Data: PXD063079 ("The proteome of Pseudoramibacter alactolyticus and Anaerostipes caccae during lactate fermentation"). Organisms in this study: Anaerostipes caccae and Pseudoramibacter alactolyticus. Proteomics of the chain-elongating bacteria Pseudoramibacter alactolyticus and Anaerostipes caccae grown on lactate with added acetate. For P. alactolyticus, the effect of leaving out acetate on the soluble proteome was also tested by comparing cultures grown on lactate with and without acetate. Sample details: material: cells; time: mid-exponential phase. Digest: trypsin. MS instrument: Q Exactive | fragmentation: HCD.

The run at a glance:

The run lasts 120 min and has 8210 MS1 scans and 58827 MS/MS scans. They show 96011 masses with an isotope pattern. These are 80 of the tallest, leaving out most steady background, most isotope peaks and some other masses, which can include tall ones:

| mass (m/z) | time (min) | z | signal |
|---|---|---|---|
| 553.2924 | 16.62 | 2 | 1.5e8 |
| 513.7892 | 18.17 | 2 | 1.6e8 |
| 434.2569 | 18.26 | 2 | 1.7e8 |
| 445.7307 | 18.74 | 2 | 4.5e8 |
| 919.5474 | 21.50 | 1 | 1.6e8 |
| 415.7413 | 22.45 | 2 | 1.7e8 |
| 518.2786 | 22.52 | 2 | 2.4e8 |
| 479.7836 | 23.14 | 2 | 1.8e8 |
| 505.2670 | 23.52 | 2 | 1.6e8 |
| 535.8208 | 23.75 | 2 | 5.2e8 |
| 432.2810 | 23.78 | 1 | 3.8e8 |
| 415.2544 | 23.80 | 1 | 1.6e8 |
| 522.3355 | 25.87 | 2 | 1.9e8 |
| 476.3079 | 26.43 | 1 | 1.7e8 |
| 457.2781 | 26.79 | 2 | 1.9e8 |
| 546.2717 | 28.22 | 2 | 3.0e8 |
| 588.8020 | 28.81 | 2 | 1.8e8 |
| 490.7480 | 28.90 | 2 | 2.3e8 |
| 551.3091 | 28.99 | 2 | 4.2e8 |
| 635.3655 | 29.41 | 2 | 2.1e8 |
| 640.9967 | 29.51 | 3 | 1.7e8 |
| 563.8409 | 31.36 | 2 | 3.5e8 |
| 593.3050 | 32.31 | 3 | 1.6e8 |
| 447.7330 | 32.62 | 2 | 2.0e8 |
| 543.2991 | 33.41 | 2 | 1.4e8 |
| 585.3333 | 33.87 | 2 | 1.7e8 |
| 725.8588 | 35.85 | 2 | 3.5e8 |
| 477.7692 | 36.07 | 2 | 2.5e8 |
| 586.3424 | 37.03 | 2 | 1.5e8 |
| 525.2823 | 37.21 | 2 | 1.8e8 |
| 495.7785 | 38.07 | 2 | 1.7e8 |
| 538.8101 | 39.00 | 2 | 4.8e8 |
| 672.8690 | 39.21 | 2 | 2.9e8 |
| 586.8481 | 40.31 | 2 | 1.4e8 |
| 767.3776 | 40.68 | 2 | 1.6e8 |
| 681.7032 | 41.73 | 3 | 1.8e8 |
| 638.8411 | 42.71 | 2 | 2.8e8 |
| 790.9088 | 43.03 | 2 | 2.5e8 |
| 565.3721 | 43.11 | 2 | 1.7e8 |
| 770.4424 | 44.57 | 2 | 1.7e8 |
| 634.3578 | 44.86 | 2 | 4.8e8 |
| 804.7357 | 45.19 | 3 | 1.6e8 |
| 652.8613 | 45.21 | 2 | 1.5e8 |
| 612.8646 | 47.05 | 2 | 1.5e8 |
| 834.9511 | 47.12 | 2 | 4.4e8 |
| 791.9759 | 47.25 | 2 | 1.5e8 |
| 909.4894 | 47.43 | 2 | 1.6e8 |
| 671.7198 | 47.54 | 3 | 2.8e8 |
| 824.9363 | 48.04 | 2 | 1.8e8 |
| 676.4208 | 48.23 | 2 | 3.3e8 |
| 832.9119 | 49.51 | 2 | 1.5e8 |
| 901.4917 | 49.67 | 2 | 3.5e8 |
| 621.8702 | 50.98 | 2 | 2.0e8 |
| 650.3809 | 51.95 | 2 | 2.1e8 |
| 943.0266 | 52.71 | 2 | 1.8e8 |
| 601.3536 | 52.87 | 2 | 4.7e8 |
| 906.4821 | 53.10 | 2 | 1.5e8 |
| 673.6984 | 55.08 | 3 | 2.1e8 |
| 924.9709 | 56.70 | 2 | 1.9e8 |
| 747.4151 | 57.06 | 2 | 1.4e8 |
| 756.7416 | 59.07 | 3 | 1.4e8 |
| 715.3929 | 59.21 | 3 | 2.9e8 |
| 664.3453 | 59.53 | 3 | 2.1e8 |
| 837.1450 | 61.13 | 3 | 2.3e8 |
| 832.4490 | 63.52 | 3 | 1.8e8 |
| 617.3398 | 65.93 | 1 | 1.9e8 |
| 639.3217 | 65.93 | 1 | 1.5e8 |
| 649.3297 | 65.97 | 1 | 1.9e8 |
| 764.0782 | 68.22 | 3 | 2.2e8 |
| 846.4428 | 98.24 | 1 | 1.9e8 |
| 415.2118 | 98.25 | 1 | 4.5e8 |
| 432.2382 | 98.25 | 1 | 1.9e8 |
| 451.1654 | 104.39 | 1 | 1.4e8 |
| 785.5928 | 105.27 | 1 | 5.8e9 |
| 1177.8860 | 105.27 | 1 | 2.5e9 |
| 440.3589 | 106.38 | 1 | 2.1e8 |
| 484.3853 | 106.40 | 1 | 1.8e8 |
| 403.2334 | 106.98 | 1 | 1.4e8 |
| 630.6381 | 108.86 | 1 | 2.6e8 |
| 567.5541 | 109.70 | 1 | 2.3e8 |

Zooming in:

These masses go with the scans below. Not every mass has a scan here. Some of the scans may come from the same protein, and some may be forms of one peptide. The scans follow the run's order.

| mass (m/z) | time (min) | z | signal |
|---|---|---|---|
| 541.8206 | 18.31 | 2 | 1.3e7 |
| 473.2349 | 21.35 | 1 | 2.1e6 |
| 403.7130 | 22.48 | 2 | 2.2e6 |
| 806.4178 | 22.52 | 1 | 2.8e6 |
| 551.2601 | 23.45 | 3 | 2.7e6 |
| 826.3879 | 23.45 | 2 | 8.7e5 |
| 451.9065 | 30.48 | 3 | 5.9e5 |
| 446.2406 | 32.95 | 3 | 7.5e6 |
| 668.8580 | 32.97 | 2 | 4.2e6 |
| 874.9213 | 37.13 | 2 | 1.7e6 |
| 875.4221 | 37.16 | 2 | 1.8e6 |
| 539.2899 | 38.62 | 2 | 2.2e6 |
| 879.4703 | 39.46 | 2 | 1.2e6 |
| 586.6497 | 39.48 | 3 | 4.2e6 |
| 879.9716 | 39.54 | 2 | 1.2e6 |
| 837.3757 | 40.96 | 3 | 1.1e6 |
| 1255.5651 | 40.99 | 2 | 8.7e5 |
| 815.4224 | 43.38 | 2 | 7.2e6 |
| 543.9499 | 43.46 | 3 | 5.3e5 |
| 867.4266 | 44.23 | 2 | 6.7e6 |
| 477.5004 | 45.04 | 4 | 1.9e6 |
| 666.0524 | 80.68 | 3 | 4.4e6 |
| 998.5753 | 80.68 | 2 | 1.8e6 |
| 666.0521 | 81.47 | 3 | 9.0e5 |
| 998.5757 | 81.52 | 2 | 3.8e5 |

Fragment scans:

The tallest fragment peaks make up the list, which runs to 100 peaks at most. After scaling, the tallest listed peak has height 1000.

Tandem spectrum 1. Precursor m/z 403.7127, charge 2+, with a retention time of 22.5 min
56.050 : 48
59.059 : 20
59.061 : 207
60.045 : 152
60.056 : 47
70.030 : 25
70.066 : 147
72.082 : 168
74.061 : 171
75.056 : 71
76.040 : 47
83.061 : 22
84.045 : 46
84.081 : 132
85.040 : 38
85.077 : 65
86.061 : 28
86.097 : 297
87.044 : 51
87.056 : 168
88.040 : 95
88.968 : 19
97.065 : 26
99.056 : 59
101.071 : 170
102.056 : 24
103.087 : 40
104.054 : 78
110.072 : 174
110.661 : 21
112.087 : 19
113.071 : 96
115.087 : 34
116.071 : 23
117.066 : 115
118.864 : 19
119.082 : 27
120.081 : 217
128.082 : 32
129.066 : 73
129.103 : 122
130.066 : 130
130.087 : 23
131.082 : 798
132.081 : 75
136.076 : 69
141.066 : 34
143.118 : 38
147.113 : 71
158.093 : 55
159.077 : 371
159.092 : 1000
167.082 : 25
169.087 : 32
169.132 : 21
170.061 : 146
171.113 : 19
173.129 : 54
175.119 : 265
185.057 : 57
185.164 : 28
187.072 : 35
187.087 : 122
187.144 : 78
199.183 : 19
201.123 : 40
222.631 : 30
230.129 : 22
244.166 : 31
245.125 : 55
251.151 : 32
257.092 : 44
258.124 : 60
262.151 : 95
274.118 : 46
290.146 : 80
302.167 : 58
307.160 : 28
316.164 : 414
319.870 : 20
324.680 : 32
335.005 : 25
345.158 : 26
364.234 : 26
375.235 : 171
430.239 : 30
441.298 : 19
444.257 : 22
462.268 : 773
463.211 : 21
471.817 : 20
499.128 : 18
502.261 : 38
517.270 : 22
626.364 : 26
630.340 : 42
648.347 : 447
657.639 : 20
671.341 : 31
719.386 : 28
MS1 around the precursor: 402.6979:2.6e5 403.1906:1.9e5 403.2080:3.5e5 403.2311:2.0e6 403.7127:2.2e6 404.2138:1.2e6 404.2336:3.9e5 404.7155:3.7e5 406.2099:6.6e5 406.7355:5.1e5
Marked peaks: y1 at 175.119; y2 at 262.151; y3 at 375.235; y4 at 462.268; y5 at 648.347; y5++ at 324.680; y6 at 719.386; b2 at 159.077; b3 at 345.158; y1-NH3 at 158.093; y2-NH3 at 245.125; y4-H2O at 444.257; y4-H2O++ at 222.631; y5-H2O at 630.340; y5-NH3++ at 316.164; b2-H2O at 141.066; a1 at 60.045; a2 at 131.082; int(SL-CO) at 173.129; int(SL) at 201.123; int(AW-CO) at 230.129; int(AW) at 258.124; int(WS) at 274.118; immonium L/I at 86.097; immonium R-NH3 at 112.087; immonium W at 159.092
Putative IDs:
1. SAWSLSR - near certain, 99%
Protein: D-3-phosphoglycerate dehydrogenase (pdxB, B0MCE6, Anaerostipes caccae)

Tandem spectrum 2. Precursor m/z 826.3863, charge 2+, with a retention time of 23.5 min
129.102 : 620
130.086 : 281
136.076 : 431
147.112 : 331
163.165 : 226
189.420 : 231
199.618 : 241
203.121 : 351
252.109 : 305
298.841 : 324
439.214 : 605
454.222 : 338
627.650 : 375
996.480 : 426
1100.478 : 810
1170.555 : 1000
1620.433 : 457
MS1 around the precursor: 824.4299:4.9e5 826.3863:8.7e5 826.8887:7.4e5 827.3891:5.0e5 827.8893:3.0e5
Marked peaks: y1 at 147.112; y3 at 439.214; y8 at 996.480; y10 at 1170.555; b10 at 1100.478; y1-H2O at 129.102; y1-NH3 at 130.086; a2 at 203.121; int(NH) at 252.109; immonium Y at 136.076
Putative IDs:
1. MVNHSSSLDEIYEK - very likely, 90%
Protein: D-3-phosphoglycerate dehydrogenase (pdxB, B0MCE6, Anaerostipes caccae)

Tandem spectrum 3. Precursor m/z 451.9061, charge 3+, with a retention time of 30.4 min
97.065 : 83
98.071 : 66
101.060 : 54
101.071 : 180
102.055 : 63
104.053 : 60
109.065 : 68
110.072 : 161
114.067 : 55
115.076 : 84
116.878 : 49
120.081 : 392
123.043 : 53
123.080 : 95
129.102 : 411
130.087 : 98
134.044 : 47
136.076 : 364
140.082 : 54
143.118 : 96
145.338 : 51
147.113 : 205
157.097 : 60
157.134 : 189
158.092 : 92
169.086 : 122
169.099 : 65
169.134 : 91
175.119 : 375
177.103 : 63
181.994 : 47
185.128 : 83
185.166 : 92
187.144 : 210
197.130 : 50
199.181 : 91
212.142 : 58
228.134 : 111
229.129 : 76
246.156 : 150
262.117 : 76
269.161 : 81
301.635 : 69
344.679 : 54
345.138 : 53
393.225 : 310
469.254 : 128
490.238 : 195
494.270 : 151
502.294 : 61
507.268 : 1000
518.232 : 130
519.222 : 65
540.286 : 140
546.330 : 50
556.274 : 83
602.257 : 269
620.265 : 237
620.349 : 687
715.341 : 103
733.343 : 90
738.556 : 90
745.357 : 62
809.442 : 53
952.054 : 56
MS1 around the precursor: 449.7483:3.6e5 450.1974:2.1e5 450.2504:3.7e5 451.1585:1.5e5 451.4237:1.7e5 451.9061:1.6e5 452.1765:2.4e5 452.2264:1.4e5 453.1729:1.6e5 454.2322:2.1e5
Marked peaks: y1 at 175.119; y2 at 246.156; y3 at 393.225; y4 at 507.268; y5 at 620.349; b5 at 519.222; b6 at 620.265; b7 at 733.343; y1-NH3 at 158.092; y2-NH3 at 229.129; y4-NH3 at 490.238; b6-CH4SO at 556.274; b6-H2O at 602.257; b6-H2O++ at 301.635; b7-H2O at 715.341; int(LN) at 228.134; int(NF) at 262.117; int(DGAT) at 345.138; immonium M at 104.053; immonium F at 120.081
Putative IDs:
1. M[Oxidation]KDGATILNFAR selected as M+1 - near certain, 98%
Protein: D-3-phosphoglycerate dehydrogenase (pdxB, B0MCE6, Anaerostipes caccae)

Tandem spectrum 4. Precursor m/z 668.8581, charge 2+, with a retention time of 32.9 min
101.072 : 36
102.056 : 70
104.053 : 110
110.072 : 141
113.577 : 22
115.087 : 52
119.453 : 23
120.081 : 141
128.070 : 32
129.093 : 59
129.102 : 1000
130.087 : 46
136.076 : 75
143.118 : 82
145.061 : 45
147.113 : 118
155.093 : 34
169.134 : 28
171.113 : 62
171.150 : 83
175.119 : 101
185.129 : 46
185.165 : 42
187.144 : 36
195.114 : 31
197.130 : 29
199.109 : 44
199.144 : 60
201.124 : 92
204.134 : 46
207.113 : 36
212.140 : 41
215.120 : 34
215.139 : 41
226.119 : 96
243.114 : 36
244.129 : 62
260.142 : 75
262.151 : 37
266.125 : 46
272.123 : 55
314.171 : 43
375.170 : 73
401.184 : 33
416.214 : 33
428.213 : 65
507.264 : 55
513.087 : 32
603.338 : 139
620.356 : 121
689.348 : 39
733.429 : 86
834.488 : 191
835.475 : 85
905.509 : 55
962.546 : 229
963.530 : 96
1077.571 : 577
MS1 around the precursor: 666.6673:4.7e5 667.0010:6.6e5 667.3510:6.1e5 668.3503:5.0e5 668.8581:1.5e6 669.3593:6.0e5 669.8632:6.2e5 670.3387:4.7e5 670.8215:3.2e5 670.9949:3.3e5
Marked peaks: y1 at 175.119; y4 at 507.264; y5 at 620.356; y6 at 733.429; y7 at 834.488; y8 at 905.509; y9 at 962.546; y10 at 1077.571; y11++ at 603.338; b2 at 260.142; b3 at 375.170; b2-NH3 at 243.114; immonium M at 104.053; immonium F at 120.081
Putative IDs:
1. MKDGATILNFAR - near certain, 99%
Protein: D-3-phosphoglycerate dehydrogenase (pdxB, B0MCE6, Anaerostipes caccae)

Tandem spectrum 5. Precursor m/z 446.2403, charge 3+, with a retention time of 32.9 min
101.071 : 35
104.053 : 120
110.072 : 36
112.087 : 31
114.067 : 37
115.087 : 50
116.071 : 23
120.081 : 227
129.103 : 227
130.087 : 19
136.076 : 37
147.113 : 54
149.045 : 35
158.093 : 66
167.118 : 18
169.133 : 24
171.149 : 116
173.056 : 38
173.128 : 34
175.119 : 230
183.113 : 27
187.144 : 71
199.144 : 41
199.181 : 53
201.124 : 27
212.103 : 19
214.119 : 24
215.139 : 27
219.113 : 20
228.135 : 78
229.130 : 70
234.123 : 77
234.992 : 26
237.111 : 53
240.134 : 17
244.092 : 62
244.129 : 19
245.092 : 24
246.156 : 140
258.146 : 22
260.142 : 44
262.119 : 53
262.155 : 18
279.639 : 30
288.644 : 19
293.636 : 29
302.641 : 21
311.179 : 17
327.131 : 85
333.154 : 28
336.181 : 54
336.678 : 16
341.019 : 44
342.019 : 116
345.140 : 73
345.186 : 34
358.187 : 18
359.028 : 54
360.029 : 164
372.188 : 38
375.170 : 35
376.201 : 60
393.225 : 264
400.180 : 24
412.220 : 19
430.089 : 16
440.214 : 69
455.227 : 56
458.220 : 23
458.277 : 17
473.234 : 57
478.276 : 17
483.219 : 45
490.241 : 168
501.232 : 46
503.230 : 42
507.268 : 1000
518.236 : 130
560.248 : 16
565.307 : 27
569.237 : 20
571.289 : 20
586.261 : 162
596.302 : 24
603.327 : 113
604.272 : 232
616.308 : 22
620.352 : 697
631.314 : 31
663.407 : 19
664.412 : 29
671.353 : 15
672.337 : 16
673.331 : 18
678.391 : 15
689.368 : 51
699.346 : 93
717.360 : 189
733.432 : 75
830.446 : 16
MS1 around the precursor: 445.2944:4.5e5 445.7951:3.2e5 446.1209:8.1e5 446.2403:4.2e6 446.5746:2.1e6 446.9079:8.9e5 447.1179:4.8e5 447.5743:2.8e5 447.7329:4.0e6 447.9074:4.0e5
Same neutral mass as scan 4, at another charge and at about the same time. The peaks in common include scan 4's b2, b3, y1, y4, y5 and y6.
Marked peaks: y1 at 175.119; y2 at 246.156; y3 at 393.225; y4 at 507.268; y5 at 620.352; y6 at 733.432; b2 at 260.142; b3 at 375.170; b5 at 503.230; b6 at 604.272; b6++ at 302.641; b7 at 717.360; b8 at 830.446; y1-NH3 at 158.093; y2-NH3 at 229.130; y3-NH3 at 376.201; y4-NH3 at 490.241; b6-H2O at 586.261; b6-H2O++ at 293.636; b7-H2O at 699.346; a7 at 689.368; int(DG) at 173.056; int(TI-CO) at 187.144; int(TI) at 215.139; int(FA) at 219.113; int(LN) at 228.135; int(NF-CO) at 234.123; int(DGA) at 244.092; int(KD) at 244.129; int(NF) at 262.119; int(NFA) at 333.154; int(DGAT) at 345.140; int(KDGA) at 372.188; immonium M at 104.053; immonium R-NH3 at 112.087; immonium F at 120.081
Putative IDs:
1. MKDGATILNFAR - very likely, 95%
Protein: D-3-phosphoglycerate dehydrogenase (pdxB, B0MCE6, Anaerostipes caccae)

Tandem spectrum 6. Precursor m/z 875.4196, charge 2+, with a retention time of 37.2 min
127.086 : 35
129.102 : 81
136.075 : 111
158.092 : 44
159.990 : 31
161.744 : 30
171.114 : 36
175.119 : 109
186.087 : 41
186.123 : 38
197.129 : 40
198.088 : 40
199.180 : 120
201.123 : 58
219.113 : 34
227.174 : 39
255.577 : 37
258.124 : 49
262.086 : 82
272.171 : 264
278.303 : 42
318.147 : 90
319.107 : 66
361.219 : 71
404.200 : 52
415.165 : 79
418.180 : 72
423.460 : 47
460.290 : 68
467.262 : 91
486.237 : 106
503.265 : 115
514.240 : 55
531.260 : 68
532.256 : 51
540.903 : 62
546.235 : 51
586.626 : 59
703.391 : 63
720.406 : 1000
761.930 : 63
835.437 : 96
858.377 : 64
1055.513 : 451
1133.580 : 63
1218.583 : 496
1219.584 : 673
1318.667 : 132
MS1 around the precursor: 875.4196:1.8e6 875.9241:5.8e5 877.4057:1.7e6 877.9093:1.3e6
Marked peaks: y1 at 175.119; y3 at 361.219; y4 at 460.290; y6 at 720.406; y7 at 835.437; y9 at 1055.513; y10 at 1218.583; b2 at 171.114; b3 at 318.147; b5 at 531.260; y1-NH3 at 158.092; y6-NH3 at 703.391; b4-NH3 at 415.165; b5-CH4SO at 467.262; b5-NH3 at 514.240; a5 at 503.265; int(M[Oxidation]N) at 262.086; int(GM[Oxidation]N) at 319.107; int(GM[Oxidation]NV) at 418.180; immonium Y at 136.075; y10 isotope at 1219.584
Putative IDs:
1. LGM[Oxidation]NVYGYDPYVSVR selected as M+1 - near certain, 99%
Protein: D-3-phosphoglycerate dehydrogenase (pdxB, B0MCE6, Anaerostipes caccae)

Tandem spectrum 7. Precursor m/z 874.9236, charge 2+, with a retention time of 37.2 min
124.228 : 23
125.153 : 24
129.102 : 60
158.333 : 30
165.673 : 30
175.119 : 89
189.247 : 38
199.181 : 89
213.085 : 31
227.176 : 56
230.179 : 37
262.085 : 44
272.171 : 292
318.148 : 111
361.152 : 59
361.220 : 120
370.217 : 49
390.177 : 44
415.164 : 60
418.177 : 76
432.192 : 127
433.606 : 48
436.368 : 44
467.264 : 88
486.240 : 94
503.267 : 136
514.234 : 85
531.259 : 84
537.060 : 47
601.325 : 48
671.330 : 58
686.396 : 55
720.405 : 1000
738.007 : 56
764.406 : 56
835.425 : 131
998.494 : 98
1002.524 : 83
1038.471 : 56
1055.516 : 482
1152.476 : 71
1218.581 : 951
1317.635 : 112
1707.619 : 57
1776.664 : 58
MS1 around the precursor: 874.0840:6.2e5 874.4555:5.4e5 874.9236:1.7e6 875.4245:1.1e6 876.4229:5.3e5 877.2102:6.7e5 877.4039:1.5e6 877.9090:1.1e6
Marked peaks: y1 at 175.119; y3 at 361.220; y6 at 720.405; y7 at 835.425; y8 at 998.494; y9 at 1055.516; y10 at 1218.581; y11 at 1317.635; b3 at 318.148; b4 at 432.192; b5 at 531.259; b4-NH3 at 415.164; b5-CH4SO at 467.264; b5-NH3 at 514.234; a5 at 503.267; int(DP) at 213.085; int(M[Oxidation]N) at 262.085; int(M[Oxidation]NV) at 361.152; int(GM[Oxidation]NV) at 418.177
Putative IDs:
1. LGM[Oxidation]NVYGYDPYVSVR - near certain, 99%
Protein: D-3-phosphoglycerate dehydrogenase (pdxB, B0MCE6, Anaerostipes caccae)

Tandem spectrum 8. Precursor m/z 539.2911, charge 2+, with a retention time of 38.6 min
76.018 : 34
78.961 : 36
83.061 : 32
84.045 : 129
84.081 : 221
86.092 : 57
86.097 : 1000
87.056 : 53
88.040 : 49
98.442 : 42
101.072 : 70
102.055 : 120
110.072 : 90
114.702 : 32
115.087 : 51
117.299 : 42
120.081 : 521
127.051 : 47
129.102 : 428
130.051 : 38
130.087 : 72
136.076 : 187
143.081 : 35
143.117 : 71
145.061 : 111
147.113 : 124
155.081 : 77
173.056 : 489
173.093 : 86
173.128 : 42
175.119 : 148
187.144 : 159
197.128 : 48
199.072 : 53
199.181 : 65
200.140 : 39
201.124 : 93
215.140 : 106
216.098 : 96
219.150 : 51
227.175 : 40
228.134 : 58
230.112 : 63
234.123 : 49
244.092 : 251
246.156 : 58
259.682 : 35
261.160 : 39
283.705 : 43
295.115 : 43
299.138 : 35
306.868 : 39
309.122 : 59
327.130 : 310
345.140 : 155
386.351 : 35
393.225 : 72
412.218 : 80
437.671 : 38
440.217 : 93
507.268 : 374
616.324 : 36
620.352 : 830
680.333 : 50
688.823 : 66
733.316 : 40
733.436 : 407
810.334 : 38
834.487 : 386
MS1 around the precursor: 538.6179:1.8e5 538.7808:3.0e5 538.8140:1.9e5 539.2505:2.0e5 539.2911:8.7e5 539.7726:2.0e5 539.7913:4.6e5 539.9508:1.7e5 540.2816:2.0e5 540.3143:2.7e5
Against scan 5, the neutral mass is about 259.13 Da lighter. The peaks in common include scan 5's y1, y2, y3, y4, y5 and y6. Shifted by that mass: scan 5's b5 to 244.092 (b3 here), b6 to 345.140 (b4 here).
Marked peaks: y1 at 175.119; y2 at 246.156; y3 at 393.225; y4 at 507.268; y5 at 620.352; y6 at 733.436; y7 at 834.487; b2 at 173.056; b3 at 244.092; b4 at 345.140; b4-H2O at 327.130; b5-H2O at 440.217; a1 at 88.040; a2 at 145.061; a3 at 216.098; int(AT-H2O) at 155.081; int(AT) at 173.093; int(TI-CO) at 187.144; int(TI-H2O) at 197.128; int(IL-CO) at 199.181; int(LN-CO) at 200.140; int(TI) at 215.140; int(IL) at 227.175; int(LN) at 228.134; int(GAT) at 230.112; immonium L/I at 86.097; immonium N at 87.056; immonium F at 120.081
Putative IDs:
1. DGATILNFAR - near certain, 99%
Protein: D-3-phosphoglycerate dehydrogenase (pdxB, B0MCE6, Anaerostipes caccae)

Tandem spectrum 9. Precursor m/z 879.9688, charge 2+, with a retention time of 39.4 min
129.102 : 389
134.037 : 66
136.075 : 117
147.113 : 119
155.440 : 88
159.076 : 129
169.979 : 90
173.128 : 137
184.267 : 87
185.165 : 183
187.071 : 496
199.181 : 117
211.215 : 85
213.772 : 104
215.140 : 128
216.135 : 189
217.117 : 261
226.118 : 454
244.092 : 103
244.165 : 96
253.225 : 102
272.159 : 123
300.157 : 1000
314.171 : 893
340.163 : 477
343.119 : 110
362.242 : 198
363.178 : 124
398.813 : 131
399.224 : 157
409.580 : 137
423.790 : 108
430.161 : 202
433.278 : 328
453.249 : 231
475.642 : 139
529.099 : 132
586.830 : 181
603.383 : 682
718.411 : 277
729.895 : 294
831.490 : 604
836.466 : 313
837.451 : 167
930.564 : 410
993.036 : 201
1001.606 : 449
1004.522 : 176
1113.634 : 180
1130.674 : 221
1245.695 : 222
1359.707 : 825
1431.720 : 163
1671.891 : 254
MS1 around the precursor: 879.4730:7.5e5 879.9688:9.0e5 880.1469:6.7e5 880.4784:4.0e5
Marked peaks: y1 at 147.113; y3 at 362.242; y4 at 433.278; y6 at 603.383; y7 at 718.411; y8 at 831.490; y9 at 930.564; y10 at 1001.606; y13 at 1359.707; y14++ at 729.895; b2 at 187.071; b3 at 300.157; b4 at 399.224; y1-H2O at 129.102; a2 at 159.076; a3 at 272.159; int(SK) at 216.135; int(DQ) at 244.092; int(DDQA) at 430.161
Putative IDs:
1. GELVDDQAVLDGLASKK selected as M+1 - near certain, 99%
Protein: D-3-phosphoglycerate dehydrogenase (pdxB, B0MCE6, Anaerostipes caccae)

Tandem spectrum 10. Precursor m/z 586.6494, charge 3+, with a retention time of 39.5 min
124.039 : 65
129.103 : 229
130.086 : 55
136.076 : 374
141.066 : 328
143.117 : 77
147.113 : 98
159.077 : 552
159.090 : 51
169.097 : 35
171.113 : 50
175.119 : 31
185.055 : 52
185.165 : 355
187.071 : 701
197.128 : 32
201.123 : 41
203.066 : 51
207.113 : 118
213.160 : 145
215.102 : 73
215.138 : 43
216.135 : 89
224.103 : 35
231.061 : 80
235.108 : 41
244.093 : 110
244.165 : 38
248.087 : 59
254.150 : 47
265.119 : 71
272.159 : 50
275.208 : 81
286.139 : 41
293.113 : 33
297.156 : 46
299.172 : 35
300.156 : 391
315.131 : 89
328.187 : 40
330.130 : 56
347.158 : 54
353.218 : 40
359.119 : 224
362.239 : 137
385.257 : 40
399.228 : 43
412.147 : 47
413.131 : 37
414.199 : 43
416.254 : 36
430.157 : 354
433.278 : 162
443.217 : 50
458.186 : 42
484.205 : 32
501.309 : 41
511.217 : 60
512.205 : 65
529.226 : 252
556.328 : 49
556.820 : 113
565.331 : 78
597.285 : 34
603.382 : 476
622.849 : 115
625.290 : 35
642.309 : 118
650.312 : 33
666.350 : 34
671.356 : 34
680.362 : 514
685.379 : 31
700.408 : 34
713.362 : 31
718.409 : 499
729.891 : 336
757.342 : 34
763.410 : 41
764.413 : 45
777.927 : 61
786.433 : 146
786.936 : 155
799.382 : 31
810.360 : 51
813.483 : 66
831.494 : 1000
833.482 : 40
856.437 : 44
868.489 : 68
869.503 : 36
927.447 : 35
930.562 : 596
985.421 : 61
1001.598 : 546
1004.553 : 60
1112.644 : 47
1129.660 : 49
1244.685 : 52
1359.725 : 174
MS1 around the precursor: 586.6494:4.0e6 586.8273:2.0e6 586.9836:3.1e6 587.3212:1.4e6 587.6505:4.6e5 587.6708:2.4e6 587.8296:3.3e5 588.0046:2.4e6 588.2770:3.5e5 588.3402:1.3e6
Marked peaks: y1 at 147.113; y2 at 275.208; y3 at 362.239; y4 at 433.278; y6 at 603.382; y7 at 718.409; y8 at 831.494; y8++ at 416.254; y9 at 930.562; y10 at 1001.598; y10++ at 501.309; y11 at 1129.660; y11++ at 565.331; y12 at 1244.685; y12++ at 622.849; y13 at 1359.725; y13++ at 680.362; y14++ at 729.891; y15++ at 786.433; b2 at 187.071; b3 at 300.156; b4 at 399.228; b7 at 757.342; b9 at 927.447; y1-H2O at 129.103; y1-NH3 at 130.086; y7-H2O at 700.408; y8-H2O at 813.483; y11-NH3 at 1112.644; y11-H2O++ at 556.328; y11-NH3++ at 556.820; y13-H2O++ at 671.356; y15-NH3++ at 777.927; b8-H2O at 810.360; a2 at 159.077; a3 at 272.159; int(AV-CO) at 143.117; int(AV) at 171.113; int(LV-CO) at 185.165; int(DD-CO) at 203.066; int(LV) at 213.160; int(VD) at 215.102; int(SK) at 216.135; int(DD) at 231.061; int(DQ) at 244.093; int(LDG) at 286.139; int(QAV) at 299.172; int(DQA) at 315.131; int(LVD) at 328.187; int(VDD) at 330.130; int(DDQ) at 359.119; int(DQAV) at 414.199; int(DDQA) at 430.157; int(LVDD) at 443.217; int(VDDQ) at 458.186; y15++ isotope at 786.936
Putative IDs:
1. GELVDDQAVLDGLASKK - near certain, 99%
Protein: D-3-phosphoglycerate dehydrogenase (pdxB, B0MCE6, Anaerostipes caccae)

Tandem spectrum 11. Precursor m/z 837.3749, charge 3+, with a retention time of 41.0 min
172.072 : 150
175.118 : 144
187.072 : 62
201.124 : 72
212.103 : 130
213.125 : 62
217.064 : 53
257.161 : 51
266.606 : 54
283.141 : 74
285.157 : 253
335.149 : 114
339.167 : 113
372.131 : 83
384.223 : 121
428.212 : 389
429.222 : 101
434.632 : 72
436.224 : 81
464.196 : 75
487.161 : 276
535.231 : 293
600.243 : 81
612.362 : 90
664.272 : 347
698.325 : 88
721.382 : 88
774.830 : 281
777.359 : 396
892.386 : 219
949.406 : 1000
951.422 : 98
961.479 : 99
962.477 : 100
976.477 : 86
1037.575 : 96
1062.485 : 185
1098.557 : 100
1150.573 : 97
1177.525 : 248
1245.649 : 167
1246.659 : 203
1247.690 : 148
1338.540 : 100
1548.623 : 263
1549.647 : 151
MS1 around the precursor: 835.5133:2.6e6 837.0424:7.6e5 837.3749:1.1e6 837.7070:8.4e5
Marked peaks: y1 at 175.118; y2 at 335.149; y3 at 464.196; y4 at 535.231; y5 at 664.272; y6 at 777.359; y7 at 892.386; y8 at 949.406; y9 at 1062.485; y10 at 1177.525; y13 at 1548.623; y13++ at 774.830; b2 at 172.072; b3 at 285.157; b4 at 384.223; b9 at 961.479; a3 at 257.161; int(PN) at 212.103; int(PNC[Carbamidomethyl]D) at 487.161; int(PNC[Carbamidomethyl]DL) at 600.243; b9 isotope at 962.477
Putative IDs:
1. GNIVNSVNYPNC[Carbamidomethyl]DLGDIEAEC[Carbamidomethyl]R selected as M+1 - very likely, 90%
Protein: D-3-phosphoglycerate dehydrogenase (pdxB, B0MCE6, Anaerostipes caccae)

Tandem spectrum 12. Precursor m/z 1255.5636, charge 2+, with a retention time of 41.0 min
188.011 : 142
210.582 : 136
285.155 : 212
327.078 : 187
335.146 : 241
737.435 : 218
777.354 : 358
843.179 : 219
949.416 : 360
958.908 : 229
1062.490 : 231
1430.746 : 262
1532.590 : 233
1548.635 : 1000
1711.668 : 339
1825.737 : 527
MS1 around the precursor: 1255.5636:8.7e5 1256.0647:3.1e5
Marked peaks: y2 at 335.146; y6 at 777.354; y8 at 949.416; y9 at 1062.490; y13 at 1548.635; y15 at 1825.737; b3 at 285.155
Putative IDs:
1. GNIVNSVNYPNC[Carbamidomethyl]DLGDIEAEC[Carbamidomethyl]R selected as M+1 - very likely, 90%
Protein: D-3-phosphoglycerate dehydrogenase (pdxB, B0MCE6, Anaerostipes caccae)

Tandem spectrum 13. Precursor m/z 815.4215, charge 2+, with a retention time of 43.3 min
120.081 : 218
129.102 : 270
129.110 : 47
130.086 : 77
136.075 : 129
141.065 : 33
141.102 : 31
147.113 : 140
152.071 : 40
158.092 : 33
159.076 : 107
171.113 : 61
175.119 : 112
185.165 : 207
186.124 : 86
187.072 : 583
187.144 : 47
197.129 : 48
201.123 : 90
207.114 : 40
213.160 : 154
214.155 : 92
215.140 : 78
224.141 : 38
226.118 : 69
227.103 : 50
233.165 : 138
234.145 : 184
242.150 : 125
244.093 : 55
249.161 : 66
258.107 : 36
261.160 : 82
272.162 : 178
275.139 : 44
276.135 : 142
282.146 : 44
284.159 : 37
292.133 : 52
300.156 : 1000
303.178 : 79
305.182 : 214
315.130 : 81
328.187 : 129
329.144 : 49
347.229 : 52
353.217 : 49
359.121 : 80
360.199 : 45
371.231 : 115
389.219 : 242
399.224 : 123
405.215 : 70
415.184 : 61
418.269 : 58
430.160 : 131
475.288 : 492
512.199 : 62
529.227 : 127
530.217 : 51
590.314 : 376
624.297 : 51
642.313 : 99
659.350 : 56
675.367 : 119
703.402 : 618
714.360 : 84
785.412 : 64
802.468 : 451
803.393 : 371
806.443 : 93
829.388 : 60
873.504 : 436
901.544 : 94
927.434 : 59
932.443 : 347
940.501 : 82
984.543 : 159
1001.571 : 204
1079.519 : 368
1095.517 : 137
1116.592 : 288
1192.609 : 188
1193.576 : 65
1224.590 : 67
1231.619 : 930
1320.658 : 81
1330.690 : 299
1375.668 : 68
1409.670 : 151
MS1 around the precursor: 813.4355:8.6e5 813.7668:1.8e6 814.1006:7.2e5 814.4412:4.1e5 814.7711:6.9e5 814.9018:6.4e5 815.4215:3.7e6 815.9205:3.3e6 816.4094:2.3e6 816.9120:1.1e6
Relative to scan 10, this peptide measures about 128.10 Da lighter. The peaks in common include that scan's b2, b3, b4, b9 and y1. Moved by the same mass: scan 10's y3 to 234.145 (y2 here), y4 to 305.182 (y3 here), y6 to 475.288 (y5 here), y7 to 590.314 (y6 here), y8 to 703.402 (y7 here).
Marked peaks: y1 at 147.113; y2 at 234.145; y3 at 305.182; y4 at 418.269; y5 at 475.288; y6 at 590.314; y7 at 703.402; y8 at 802.468; y9 at 873.504; y10 at 1001.571; y11 at 1116.592; y12 at 1231.619; y13 at 1330.690; b2 at 187.072; b3 at 300.156; b4 at 399.224; b9 at 927.434; y1-H2O at 129.102; y1-NH3 at 130.086; y10-NH3 at 984.543; b3-H2O at 282.146; a2 at 159.076; a3 at 272.162; a4 at 371.231; int(AV) at 171.113; int(LV-CO) at 185.165; int(LV) at 213.160; int(GLA) at 242.150; int(DQ) at 244.093; int(DQA) at 315.130; int(LVD) at 328.187; int(DDQ) at 359.121; int(DDQA) at 430.160
Putative IDs:
1. GELVDDQAVLDGLASK - near certain, 99%
Protein: D-3-phosphoglycerate dehydrogenase (pdxB, B0MCE6, Anaerostipes caccae)

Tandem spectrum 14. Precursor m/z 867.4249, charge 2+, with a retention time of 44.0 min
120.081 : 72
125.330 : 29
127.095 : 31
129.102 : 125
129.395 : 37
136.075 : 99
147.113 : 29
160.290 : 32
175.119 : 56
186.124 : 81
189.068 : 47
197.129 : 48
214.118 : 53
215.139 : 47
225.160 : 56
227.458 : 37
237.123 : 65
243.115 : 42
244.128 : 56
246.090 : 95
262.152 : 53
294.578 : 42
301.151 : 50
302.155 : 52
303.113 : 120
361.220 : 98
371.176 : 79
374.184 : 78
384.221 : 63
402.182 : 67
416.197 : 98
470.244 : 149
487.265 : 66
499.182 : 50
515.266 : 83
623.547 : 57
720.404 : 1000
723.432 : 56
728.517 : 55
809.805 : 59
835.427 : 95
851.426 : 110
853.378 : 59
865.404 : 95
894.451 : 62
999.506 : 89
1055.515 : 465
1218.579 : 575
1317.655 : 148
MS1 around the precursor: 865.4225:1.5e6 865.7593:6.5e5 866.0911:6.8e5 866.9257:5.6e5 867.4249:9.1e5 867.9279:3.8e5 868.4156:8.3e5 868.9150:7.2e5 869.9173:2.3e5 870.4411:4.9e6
Marked peaks: y1 at 175.119; y3 at 361.220; y6 at 720.404; y7 at 835.427; y9 at 1055.515; y10 at 1218.579; y11 at 1317.655; b3 at 302.155; b4 at 416.197; b5 at 515.266; int(NV-CO) at 186.124; int(GM) at 189.068; int(NV) at 214.118; int(MN) at 246.090; int(GMN) at 303.113; int(GMNV) at 402.182; int(YGYD) at 499.182; immonium Y at 136.075
Putative IDs:
1. LGMNVYGYDPYVSVR selected as M+1 - near certain, 99%
Protein: D-3-phosphoglycerate dehydrogenase (pdxB, B0MCE6, Anaerostipes caccae)

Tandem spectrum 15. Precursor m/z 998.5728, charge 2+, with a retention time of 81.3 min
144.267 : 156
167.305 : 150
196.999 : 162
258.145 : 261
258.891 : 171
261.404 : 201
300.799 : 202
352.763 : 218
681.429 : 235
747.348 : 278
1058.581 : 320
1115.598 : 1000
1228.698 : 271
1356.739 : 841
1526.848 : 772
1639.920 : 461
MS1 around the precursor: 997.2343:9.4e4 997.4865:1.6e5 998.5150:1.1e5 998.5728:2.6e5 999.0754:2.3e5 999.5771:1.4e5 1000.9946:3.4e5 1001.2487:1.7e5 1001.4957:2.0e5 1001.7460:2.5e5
Marked peaks: y6 at 747.348; y9 at 1058.581; y10 at 1115.598; y11 at 1228.698; y13 at 1356.739; y15 at 1526.848; y16 at 1639.920; b3 at 258.145
Putative IDs:
1. SIGVIGLGAIGVLVANIC[Carbamidomethyl]NR - very likely, 90%
Protein: D-3-phosphoglycerate dehydrogenase (pdxB, B0MCE6, Anaerostipes caccae)

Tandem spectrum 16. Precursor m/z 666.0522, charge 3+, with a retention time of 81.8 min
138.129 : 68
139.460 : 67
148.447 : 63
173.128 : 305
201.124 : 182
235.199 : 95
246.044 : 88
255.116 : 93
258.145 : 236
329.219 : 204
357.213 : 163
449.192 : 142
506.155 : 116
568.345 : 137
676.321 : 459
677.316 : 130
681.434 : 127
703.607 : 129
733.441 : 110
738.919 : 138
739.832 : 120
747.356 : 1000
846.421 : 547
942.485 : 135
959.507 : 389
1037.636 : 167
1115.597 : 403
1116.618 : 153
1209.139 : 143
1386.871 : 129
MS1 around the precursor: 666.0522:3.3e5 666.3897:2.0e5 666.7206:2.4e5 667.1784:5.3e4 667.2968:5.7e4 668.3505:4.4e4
Same neutral mass as scan 15, in a different charge state. Recurring here: that scan's b3, y6 and y10.
Marked peaks: y3 at 449.192; y5 at 676.321; y6 at 747.356; y7 at 846.421; y8 at 959.507; y10 at 1115.597; b2 at 201.124; b3 at 258.145; b4 at 357.213; b12 at 1037.636; y8-NH3 at 942.485; a2 at 173.128; a4 at 329.219
Putative IDs:
1. SIGVIGLGAIGVLVANIC[Carbamidomethyl]NR - very likely, 90%
Protein: D-3-phosphoglycerate dehydrogenase (pdxB, B0MCE6, Anaerostipes caccae)

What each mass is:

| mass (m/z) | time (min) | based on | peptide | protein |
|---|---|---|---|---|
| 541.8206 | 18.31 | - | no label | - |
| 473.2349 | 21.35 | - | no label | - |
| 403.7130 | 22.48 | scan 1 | SAWSLSR | pdxB |
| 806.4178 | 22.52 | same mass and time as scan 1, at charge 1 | SAWSLSR | pdxB |
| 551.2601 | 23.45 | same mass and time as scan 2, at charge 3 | MVNHSSSLDEIYEK | pdxB |
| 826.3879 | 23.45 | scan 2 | MVNHSSSLDEIYEK | pdxB |
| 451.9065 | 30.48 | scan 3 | M[Oxidation]KDGATILNFAR selected as M+1 | pdxB |
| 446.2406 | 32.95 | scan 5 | MKDGATILNFAR | pdxB |
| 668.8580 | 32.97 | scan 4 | MKDGATILNFAR | pdxB |
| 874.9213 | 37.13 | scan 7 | LGM[Oxidation]NVYGYDPYVSVR | pdxB |
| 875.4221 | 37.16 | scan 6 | LGM[Oxidation]NVYGYDPYVSVR selected as M+1 | pdxB |
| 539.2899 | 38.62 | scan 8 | DGATILNFAR | pdxB |
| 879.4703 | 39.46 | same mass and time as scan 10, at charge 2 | GELVDDQAVLDGLASKK | pdxB |
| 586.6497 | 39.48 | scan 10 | GELVDDQAVLDGLASKK | pdxB |
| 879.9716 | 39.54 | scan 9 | GELVDDQAVLDGLASKK selected as M+1 | pdxB |
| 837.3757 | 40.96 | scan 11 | GNIVNSVNYPNC[Carbamidomethyl]DLGDIEAEC[Carbamidomethyl]R selected as M+1 | pdxB |
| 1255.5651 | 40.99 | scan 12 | GNIVNSVNYPNC[Carbamidomethyl]DLGDIEAEC[Carbamidomethyl]R selected as M+1 | pdxB |
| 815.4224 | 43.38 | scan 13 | GELVDDQAVLDGLASK | pdxB |
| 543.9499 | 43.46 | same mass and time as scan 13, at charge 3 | GELVDDQAVLDGLASK | pdxB |
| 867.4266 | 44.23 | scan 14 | LGMNVYGYDPYVSVR selected as M+1 | pdxB |
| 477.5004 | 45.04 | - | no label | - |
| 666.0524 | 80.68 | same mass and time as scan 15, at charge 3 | SIGVIGLGAIGVLVANIC[Carbamidomethyl]NR | pdxB |
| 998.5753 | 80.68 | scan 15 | SIGVIGLGAIGVLVANIC[Carbamidomethyl]NR | pdxB |
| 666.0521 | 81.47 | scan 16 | SIGVIGLGAIGVLVANIC[Carbamidomethyl]NR | pdxB |
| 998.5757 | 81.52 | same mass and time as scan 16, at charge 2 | SIGVIGLGAIGVLVANIC[Carbamidomethyl]NR | pdxB |

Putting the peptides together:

- Scans 1, 2, 3, 4, 5, 6, 7, 8, 9, 10, 11, 12, 13, 14, 15 and 16: 9 peptides of D-3-phosphoglycerate dehydrogenase (pdxB, B0MCE6, Anaerostipes caccae). These scans cover residues 137-192, 218-246 and 297-318 of its 386 residues.